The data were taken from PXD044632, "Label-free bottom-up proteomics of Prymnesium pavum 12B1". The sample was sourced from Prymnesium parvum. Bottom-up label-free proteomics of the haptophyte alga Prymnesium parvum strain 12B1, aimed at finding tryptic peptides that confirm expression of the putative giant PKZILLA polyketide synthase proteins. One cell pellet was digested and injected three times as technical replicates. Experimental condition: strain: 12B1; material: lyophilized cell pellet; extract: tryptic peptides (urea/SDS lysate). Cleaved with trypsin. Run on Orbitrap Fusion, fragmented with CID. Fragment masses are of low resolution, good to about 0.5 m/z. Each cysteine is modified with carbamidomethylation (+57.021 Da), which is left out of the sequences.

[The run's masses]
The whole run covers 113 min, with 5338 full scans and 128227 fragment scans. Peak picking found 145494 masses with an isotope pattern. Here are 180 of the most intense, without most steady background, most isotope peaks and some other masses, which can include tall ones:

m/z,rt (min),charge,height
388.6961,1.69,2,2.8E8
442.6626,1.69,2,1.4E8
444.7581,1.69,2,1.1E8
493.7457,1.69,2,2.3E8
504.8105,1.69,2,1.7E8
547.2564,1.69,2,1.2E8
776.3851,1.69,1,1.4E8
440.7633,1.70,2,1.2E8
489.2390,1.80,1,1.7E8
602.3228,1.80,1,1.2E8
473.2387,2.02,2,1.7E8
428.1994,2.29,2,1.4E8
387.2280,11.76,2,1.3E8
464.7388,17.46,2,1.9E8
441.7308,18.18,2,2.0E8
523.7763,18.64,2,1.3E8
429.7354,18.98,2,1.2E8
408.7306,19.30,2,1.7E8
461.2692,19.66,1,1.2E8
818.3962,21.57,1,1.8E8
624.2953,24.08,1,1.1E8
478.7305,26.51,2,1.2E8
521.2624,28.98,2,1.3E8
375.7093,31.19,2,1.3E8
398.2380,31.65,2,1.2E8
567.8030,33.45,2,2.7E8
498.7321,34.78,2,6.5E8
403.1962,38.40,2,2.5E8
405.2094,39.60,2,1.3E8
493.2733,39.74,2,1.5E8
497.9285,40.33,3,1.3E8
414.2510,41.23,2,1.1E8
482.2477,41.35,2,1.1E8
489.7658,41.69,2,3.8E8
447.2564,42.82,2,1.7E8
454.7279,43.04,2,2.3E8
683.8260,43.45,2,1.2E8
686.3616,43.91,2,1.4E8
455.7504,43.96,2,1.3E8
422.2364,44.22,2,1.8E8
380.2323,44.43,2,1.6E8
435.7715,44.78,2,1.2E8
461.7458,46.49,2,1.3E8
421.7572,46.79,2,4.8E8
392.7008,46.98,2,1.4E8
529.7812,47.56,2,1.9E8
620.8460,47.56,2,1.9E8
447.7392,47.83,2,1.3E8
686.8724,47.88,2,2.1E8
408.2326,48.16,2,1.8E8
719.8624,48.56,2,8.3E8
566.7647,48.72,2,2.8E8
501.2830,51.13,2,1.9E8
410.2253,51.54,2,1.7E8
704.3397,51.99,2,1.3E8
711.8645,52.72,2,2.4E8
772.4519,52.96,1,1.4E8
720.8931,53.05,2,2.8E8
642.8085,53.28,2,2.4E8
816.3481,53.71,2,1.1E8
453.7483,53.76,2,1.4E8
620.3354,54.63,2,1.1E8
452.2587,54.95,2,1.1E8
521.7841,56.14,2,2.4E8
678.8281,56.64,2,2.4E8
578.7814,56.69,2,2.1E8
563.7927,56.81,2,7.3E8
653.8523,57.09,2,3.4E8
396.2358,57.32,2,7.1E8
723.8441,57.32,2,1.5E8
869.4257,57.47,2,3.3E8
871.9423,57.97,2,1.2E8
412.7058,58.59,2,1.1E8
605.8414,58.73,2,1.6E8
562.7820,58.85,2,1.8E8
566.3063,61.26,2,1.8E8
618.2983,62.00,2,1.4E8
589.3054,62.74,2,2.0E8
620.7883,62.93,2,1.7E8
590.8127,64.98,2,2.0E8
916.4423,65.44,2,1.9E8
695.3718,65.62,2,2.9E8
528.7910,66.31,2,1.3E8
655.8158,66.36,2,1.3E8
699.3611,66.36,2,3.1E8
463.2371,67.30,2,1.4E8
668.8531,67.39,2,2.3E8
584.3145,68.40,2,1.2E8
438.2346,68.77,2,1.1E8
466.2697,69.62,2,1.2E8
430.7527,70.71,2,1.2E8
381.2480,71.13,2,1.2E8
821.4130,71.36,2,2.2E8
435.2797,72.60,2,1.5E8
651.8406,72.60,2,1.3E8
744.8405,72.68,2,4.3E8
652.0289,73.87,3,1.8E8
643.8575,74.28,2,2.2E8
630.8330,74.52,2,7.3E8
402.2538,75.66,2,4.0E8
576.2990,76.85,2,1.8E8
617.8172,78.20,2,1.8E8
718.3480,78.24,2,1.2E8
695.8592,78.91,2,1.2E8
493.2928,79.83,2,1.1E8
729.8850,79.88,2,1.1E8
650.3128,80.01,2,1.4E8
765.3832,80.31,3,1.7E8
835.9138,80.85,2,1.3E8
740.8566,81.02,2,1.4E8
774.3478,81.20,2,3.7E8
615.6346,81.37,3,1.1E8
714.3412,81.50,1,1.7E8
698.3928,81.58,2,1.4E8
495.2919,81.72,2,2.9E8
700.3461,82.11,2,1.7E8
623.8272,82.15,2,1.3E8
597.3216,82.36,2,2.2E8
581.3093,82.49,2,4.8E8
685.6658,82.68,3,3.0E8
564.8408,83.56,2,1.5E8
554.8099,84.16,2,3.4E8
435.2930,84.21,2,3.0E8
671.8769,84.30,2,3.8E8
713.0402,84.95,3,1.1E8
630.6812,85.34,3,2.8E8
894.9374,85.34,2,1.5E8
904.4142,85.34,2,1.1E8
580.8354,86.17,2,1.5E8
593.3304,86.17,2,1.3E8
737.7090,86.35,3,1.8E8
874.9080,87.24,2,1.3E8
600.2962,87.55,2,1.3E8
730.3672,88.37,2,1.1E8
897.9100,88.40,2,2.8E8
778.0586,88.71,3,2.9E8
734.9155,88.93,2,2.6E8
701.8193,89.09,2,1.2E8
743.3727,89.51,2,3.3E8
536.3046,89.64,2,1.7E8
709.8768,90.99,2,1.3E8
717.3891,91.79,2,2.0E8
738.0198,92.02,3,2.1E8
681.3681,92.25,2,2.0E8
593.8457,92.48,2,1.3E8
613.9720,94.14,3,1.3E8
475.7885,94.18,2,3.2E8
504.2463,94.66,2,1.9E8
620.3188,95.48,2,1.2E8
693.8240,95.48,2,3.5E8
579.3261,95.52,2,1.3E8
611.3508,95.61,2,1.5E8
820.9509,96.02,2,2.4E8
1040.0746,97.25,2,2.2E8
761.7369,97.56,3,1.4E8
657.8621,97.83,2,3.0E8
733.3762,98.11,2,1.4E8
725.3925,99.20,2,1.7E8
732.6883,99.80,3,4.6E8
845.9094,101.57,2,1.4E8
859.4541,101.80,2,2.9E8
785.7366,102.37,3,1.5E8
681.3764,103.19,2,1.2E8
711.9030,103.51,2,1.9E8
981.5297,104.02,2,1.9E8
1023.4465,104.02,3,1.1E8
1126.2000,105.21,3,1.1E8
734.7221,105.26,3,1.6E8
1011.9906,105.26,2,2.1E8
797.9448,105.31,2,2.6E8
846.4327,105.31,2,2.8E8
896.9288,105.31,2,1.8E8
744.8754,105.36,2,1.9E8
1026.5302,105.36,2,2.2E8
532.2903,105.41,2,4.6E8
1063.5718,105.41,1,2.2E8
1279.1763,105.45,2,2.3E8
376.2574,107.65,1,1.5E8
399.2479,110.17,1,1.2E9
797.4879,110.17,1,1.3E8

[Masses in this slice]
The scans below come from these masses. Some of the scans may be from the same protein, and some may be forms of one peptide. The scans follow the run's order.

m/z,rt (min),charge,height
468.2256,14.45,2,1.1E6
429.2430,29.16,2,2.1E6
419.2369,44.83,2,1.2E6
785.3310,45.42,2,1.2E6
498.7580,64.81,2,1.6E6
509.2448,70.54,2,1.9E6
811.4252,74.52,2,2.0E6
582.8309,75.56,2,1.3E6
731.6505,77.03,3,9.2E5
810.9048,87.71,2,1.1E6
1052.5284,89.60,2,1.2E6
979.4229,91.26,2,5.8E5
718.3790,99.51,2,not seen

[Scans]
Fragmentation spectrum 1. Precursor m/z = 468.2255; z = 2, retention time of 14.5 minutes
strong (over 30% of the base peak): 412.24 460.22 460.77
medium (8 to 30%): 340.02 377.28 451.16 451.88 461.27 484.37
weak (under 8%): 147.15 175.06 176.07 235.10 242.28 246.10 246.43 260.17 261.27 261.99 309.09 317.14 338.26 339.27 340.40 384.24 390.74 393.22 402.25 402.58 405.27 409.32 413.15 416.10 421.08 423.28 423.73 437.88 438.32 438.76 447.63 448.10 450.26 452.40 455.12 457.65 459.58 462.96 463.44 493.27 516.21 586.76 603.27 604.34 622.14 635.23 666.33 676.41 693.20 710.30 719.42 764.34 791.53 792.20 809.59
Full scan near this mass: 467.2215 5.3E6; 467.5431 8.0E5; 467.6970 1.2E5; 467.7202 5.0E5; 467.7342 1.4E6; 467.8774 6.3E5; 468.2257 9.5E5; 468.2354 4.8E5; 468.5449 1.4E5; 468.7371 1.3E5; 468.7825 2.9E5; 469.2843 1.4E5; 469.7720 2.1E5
Rank 1: MEAESAGLK - fair
Interpreted peaks: 604.34 y6, 260.17 y2, 147.15 y1, 317.14 y3

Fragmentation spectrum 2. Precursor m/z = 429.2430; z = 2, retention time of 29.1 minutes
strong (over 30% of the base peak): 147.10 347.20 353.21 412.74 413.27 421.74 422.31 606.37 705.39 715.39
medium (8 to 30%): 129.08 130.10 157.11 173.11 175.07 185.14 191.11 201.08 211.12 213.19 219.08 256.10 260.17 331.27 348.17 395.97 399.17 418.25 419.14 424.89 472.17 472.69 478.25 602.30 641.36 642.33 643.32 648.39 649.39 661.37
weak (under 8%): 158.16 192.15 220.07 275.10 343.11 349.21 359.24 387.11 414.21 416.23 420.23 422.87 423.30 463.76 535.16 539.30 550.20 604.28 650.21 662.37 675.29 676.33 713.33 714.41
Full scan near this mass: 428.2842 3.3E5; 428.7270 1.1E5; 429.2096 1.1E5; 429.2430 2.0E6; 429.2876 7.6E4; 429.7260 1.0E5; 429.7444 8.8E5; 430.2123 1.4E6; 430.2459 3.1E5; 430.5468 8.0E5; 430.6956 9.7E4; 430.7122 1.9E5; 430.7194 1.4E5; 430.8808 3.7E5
Rank 1: not identified

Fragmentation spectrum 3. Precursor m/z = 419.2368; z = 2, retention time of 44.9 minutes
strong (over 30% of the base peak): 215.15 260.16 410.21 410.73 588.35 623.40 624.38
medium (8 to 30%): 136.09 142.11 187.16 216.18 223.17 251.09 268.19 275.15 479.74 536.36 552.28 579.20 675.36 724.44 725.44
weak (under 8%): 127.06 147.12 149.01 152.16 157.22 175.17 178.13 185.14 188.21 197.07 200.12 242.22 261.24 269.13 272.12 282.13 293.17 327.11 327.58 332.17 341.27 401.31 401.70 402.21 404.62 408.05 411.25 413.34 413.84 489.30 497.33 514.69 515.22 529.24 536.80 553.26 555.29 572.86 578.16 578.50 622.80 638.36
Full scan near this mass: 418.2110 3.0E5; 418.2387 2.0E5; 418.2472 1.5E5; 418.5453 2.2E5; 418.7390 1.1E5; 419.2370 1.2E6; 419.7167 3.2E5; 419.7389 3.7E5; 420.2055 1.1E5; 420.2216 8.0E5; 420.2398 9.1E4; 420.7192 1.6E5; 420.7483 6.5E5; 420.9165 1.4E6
Rank 1: ITAYELK - good
Interpreted peaks: 623.40 y5, 410.73 precursor-H2O(2+), 215.15 b2, 624.38 y5 13C, 260.16 y2, 724.44 y6, 187.16 a2, 725.44 y6 13C, 552.28 y4, 136.09 imm(Y), 268.19 b3-H2O, 197.07 b2-H2O, 242.22 y2-H2O, 147.12 y1

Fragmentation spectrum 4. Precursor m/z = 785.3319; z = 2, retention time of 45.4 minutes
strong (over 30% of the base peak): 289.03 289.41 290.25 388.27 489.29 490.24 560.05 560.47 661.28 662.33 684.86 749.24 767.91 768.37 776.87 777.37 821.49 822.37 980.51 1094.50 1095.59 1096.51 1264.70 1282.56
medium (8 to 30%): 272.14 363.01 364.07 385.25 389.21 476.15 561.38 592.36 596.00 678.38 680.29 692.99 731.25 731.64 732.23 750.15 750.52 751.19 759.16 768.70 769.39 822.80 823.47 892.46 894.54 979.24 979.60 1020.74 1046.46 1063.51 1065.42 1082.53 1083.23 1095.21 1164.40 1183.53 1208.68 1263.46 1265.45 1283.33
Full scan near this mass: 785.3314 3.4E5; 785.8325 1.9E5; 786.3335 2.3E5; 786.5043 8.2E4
Rank 1: SDCIDSACTATVGGR - firm
Interpreted peaks: 489.29 y5, 1094.50 y11, 388.27 y4, 289.03 y3, 821.49 y8, 749.24 b7, 661.28 y7, 490.24 y5 13C, 560.05 y6, 892.46 y9, 731.25 b7-H2O, 678.38 b6, 363.01 b3, 979.24 y10, 476.15 b4, 750.15 b7 13C, 1263.46 b12-H2O, 272.14 y3-NH3, 1063.51 b10-H2O, 1164.40 b11-H2O

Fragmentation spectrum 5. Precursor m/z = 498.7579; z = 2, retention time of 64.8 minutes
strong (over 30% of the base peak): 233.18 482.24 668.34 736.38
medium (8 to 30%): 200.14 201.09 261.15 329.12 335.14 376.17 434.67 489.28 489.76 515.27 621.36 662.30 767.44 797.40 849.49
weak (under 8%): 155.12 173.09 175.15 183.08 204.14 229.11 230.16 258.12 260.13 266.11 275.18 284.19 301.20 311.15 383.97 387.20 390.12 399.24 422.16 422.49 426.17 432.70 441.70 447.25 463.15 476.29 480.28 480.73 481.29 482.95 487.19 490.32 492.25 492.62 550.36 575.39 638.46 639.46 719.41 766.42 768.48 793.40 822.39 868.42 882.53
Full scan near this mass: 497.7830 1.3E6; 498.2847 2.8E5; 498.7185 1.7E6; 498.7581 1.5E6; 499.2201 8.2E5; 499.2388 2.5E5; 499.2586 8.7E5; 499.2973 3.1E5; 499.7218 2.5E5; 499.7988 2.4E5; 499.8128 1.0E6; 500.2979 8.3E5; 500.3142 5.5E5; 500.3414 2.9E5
Rank 1: FLDAQFAGK - firm
Interpreted peaks: 736.38 y7, 233.18 a2, 261.15 b2, 489.76 precursor-H2O(2+), 376.17 b3, 621.36 y6, 849.49 y8, 822.39 a8, 550.36 y5, 793.40 b7, 311.15 y6(2+), 258.12 y3-NH3, 422.16 y4, 447.25 b4, 204.14 y2, 275.18 y3, 575.39 b5, 719.41 y7-NH3

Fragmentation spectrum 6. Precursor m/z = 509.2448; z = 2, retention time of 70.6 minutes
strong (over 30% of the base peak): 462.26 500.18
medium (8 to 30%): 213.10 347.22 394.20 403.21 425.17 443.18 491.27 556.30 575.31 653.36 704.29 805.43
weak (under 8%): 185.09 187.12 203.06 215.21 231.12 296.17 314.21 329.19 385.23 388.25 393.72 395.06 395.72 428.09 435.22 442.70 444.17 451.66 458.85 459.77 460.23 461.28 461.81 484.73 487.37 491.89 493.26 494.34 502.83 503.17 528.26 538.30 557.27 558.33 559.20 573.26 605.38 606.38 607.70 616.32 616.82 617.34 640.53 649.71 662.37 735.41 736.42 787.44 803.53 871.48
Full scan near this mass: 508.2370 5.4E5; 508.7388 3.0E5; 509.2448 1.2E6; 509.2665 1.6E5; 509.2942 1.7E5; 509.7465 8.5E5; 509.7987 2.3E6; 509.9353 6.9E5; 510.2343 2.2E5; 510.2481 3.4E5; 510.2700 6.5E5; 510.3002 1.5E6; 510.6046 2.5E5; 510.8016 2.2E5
Rank 1: unassigned

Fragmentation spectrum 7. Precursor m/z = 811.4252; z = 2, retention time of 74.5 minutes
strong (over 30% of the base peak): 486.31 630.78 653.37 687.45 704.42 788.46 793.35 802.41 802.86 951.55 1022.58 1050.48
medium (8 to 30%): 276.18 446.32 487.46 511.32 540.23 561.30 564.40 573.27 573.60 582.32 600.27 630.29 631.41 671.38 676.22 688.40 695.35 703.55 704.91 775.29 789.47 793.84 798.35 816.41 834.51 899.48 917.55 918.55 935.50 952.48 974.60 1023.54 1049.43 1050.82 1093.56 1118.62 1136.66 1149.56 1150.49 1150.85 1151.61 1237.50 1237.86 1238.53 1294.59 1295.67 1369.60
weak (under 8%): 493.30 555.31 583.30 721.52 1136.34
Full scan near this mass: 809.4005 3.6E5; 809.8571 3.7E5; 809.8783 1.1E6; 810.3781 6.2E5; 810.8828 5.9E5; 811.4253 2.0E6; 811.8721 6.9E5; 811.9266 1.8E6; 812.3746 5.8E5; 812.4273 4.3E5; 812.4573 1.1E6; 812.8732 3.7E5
Rank 1: LTLGSGAAYTGGSPITR - firm
Interpreted peaks: 951.55 y9, 788.46 y8, 687.45 y7, 486.31 y4, 1022.58 y10, 653.37 b8-H2O, 802.86 precursor-H2O(2+), 704.42 y15(2+), 935.50 b10, 688.40 y7 13C, 573.27 y5, 1023.54 y10 13C, 789.47 y8 13C, 630.29 y6, 582.32 b7-H2O, 1150.49 y12, 952.48 y9 13C, 1237.50 y13, 671.38 b8, 1118.62 b13-H2O, 816.41 b9-H2O, 1093.56 y11, 1294.59 y14, 834.51 b9, 917.55 b10-H2O, 487.46 y4 13C, 1136.66 b13, 1049.43 b12, 600.27 b7, 974.60 b11-H2O, 511.32 b6-H2O, 276.18 y2, 1295.67 y14 13C, 583.30 b7-H2O 13C, 555.31 y5-H2O

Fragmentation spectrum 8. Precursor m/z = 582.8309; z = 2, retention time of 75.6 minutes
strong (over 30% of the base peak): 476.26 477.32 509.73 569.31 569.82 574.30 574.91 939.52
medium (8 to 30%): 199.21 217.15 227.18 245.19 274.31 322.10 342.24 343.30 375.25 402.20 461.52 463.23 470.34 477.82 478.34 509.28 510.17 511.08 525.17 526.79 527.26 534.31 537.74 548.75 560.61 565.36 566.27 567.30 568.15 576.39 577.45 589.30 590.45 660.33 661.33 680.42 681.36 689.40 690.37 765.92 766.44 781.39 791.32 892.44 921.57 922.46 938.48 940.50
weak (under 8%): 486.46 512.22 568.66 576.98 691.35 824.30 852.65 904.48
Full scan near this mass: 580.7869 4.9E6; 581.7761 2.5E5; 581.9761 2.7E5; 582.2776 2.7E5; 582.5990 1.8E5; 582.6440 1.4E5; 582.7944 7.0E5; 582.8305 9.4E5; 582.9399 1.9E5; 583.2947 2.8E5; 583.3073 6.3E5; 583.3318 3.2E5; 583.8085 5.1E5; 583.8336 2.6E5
Rank 1: LIDYAITTVR - firm
Interpreted peaks: 574.30 precursor-H2O(2+), 477.32 a4, 476.26 y4, 938.48 y8, 227.18 b2, 342.24 b3, 589.30 y5, 199.21 a2, 375.25 y3, 576.39 b5, 689.40 b6, 274.31 y2, 660.33 y6

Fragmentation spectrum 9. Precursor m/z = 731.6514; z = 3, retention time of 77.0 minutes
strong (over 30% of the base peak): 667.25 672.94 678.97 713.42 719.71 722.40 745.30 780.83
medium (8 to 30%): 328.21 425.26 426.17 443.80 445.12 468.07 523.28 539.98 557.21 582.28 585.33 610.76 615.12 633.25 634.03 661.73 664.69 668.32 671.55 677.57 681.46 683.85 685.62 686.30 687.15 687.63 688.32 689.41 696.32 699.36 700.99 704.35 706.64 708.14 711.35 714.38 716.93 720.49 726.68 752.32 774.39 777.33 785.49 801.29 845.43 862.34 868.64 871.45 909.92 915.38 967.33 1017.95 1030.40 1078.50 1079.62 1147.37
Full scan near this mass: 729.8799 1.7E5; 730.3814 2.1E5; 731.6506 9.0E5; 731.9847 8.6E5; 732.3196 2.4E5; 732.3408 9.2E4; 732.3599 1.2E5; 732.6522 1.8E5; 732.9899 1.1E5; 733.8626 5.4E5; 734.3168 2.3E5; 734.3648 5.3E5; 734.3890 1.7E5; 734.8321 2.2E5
Rank 1: ASTDEEAGVLGFEMHSNGEGR - firm
Interpreted peaks: 719.71 b14(2+), 780.83 y15(2+), 667.25 y12(2+), 678.97 y19(3+), 745.30 y14(2+), 610.76 y11(2+), 1017.95 y19(2+), 909.92 y17(2+), 704.35 b7, 845.43 y16(2+), 633.25 b6, 1030.40 b11, 582.28 y10(2+), 686.30 b7-H2O, 967.33 y18(2+), 716.93 y13(2+)

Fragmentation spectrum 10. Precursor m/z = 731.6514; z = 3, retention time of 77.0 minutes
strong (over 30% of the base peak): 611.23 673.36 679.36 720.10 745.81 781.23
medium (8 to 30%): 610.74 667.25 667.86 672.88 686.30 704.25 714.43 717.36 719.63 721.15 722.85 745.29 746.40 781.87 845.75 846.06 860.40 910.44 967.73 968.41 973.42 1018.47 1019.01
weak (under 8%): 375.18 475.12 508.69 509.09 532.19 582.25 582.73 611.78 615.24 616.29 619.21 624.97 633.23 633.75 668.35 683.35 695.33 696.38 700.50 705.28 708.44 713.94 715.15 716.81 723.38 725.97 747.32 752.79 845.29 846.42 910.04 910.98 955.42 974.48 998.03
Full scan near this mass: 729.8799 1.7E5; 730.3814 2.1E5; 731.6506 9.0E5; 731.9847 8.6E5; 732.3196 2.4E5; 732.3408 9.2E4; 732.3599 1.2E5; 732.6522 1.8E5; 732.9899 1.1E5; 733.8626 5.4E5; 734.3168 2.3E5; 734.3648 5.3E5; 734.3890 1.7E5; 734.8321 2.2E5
The same precursor as scan 9 and at about the same time. Shared peaks include scan 9's y11(2+), y12(2+), y13(2+), y15(2+), y16(2+), y17(2+), y18(2+) and y19(3+).
Rank 1: ASTDEEAGVLGFEMHSNGEGR - firm
Interpreted peaks: 611.23 y11(2+), 781.23 y15(2+), 745.81 y14(2+), 679.36 y19(3+), 967.73 y18(2+), 667.25 y12(2+), 845.75 y16(2+), 719.63 b14(2+), 860.40 b9, 704.25 b7, 973.42 b10, 686.30 b7-H2O, 375.18 b4, 633.23 b6, 532.19 y5, 582.25 y10(2+), 615.24 b6-H2O, 716.81 y13(2+), 910.04 y17(2+), 619.21 y6, 974.48 b10 13C

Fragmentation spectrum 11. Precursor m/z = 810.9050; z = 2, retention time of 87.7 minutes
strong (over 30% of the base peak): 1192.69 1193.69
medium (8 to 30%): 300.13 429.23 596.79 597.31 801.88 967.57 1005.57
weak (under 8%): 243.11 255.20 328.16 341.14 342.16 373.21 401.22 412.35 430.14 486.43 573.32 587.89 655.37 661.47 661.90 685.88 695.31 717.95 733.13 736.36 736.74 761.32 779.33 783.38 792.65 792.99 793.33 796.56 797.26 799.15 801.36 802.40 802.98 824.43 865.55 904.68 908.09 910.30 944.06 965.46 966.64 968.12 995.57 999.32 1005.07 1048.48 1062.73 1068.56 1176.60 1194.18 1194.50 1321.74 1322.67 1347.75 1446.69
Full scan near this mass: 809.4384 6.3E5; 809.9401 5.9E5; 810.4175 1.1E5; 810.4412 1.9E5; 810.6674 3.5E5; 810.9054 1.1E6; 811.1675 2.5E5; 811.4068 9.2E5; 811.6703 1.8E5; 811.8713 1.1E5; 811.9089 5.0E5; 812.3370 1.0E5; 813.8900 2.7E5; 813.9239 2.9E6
Rank 1: DALEPETEYSIVVR - firm
Interpreted peaks: 1192.69 y10, 1193.69 y10 13C, 429.23 b4, 596.79 y10(2+), 300.13 b3, 801.88 precursor-H2O(2+), 1321.74 y11, 373.21 y3, 573.32 y5, 736.36 y6, 966.64 y8, 401.22 a4, 486.43 y4, 661.47 y11(2+), 1347.75 b12, 1322.67 y11 13C, 430.14 b4 13C, 717.95 y12(2+), 655.37 b6, 865.55 y7, 1048.48 b9, 1446.69 b13

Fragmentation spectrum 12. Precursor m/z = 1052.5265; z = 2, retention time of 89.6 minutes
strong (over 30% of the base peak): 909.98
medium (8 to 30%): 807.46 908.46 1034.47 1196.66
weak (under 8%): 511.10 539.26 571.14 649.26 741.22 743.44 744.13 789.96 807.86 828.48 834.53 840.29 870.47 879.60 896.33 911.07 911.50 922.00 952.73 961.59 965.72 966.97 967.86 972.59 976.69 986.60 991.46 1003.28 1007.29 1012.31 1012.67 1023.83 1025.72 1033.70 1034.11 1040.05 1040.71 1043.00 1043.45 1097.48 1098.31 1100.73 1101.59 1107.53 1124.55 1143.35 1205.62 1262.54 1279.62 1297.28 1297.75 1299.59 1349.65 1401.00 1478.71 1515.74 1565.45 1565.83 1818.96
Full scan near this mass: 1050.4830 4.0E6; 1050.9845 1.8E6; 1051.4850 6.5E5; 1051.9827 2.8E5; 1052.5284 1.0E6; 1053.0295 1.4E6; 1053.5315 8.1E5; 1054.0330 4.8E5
Rank 1: WVPGVSESGPTVTPTGYEIK - good
Interpreted peaks: 909.98 y18(2+), 908.46 y8, 1196.66 b12, 807.46 y7, 1349.65 y13, 1205.62 y11, 1478.71 y14, 1097.48 b11, 1565.83 y15, 1297.75 b13, 1818.96 y18, 1279.62 b13-H2O, 539.26 b5

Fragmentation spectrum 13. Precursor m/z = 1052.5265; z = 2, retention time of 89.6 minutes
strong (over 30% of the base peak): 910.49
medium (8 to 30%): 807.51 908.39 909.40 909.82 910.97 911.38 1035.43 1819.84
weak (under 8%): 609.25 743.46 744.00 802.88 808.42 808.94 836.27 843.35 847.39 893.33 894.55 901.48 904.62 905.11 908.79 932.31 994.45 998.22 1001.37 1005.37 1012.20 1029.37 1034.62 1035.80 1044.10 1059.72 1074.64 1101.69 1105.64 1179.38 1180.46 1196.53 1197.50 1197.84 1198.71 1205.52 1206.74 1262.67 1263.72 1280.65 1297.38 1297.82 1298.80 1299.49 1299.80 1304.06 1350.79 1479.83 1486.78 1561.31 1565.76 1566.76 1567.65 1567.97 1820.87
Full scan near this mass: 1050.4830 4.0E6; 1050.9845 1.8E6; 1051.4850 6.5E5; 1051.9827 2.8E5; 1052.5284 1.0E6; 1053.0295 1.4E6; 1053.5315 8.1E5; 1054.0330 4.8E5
Same precursor as scan 12 and at about the same time. Recurring here: that scan's b12, b13, y7, y8, y11, y15 and y18(2+).
Rank 1: WVPGVSESGPTVTPTGYEIK - good
Interpreted peaks: 909.82 y18(2+), 908.39 y8, 807.51 y7, 1205.52 y11, 1196.53 b12, 1297.82 b13, 1565.76 y15, 1262.67 y12, 609.25 y5

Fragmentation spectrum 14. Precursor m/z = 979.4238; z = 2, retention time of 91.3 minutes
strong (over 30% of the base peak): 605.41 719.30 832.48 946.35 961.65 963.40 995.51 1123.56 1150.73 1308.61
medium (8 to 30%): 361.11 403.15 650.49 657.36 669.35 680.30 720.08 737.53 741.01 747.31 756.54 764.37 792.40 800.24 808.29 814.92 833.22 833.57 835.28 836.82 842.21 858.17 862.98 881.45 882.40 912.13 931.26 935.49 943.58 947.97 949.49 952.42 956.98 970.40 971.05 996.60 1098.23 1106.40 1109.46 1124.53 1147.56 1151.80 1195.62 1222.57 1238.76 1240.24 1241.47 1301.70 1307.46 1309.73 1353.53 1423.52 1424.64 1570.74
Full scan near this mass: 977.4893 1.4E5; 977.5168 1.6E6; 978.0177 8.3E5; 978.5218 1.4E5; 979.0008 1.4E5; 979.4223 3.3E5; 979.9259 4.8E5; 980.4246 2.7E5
Rank 1: INCFDNAQYLNDEWR - firm
Interpreted peaks: 832.48 y6, 995.51 y7, 719.30 y5, 1123.56 y8, 946.35 b8-NH3, 605.41 y4, 1308.61 y10, 963.40 b8, 361.11 y2, 996.60 y7 13C, 1109.46 b9-NH3, 1309.73 y10 13C, 1423.52 y11, 1424.64 y11 13C, 1124.53 y8 13C, 1353.53 b11, 747.31 b6-NH3, 1222.57 b10-NH3, 1570.74 y12, 835.28 b7, 764.37 b6, 970.40 precursor-H2O(2+)

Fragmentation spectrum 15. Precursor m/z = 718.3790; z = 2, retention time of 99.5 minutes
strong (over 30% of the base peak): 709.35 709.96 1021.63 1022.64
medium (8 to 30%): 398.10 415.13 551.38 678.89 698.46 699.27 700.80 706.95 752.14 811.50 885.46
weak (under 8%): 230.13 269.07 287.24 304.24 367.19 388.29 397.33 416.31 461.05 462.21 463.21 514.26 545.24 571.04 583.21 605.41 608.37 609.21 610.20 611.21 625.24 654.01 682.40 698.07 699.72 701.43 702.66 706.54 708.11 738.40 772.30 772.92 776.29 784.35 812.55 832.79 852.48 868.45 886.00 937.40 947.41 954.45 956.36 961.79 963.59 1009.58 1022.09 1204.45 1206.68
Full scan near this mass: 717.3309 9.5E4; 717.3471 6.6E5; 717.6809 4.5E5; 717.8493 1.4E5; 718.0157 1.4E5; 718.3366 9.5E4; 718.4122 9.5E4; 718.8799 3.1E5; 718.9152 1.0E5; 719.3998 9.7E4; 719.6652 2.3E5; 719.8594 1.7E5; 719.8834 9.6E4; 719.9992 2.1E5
Rank 1: DNGQPLLFYQLK - firm
Interpreted peaks: 709.35 precursor-H2O(2+), 1021.63 y8, 415.13 b4, 698.46 y5, 551.38 y4, 811.50 y6, 398.10 b4-NH3, 699.27 y5 13C, 885.46 b8, 287.24 b3, 625.24 b6, 269.07 b3-H2O, 868.45 b8-NH3, 608.37 b6-NH3, 230.13 b2, 738.40 b7, 812.55 y6 13C, 388.29 y3, 416.31 b4 13C, 1206.68 y10

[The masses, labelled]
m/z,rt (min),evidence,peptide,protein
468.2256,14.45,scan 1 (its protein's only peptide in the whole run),MEAESAGLK (uncertain),"DUF4200 domain-containing protein (A0AB34IBZ0), if the peptide is right (rests on one peptide)"
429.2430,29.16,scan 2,unknown,-
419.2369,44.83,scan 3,ITAYELK,Fibronectin type-III domain-containing protein (A0AB34JV90)
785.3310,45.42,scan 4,SDCIDSACTATVGGR,Fibronectin type-III domain-containing protein (A0AB34JV90)
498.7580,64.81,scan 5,FLDAQFAGK,Uncharacterized protein (A0AB34JHI6)
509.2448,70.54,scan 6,unknown,-
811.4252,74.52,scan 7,LTLGSGAAYTGGSPITR,Fibronectin type-III domain-containing protein (A0AB34JV90)
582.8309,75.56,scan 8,LIDYAITTVR,Uncharacterized protein (A0AB34JHI6)
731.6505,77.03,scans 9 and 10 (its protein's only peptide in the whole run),ASTDEEAGVLGFEMHSNGEGR,Beta-ketoacyl-[acyl-carrier-protein] synthase III (A0AB34JN96) (rests on one peptide)
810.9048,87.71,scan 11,DALEPETEYSIVVR,Fibronectin type-III domain-containing protein (A0AB34JV90)
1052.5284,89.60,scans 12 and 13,WVPGVSESGPTVTPTGYEIK,Fibronectin type-III domain-containing protein (A0AB34JV90)
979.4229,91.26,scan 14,INCFDNAQYLNDEWR,Fibronectin type-III domain-containing protein (A0AB34JV90)
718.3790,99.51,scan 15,DNGQPLLFYQLK,Fibronectin type-III domain-containing protein (A0AB34JV90)

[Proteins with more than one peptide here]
- Scans 3, 4, 7, 11, 12, 13, 14 and 15: 7 peptides of Fibronectin type-III domain-containing protein (AB1Y20_019659, A0AB34JV90). These scans cover residues 389-403, 703-716, 1229-1235, 1776-1795, 2081-2097, 2223-2237 and 2296-2307 of its 3334 residues.
- Scans 5 and 8: 2 peptides of Uncharacterized protein (AB1Y20_021949, A0AB34JHI6). These scans cover residues 59-67 and 220-229 of its 363 residues.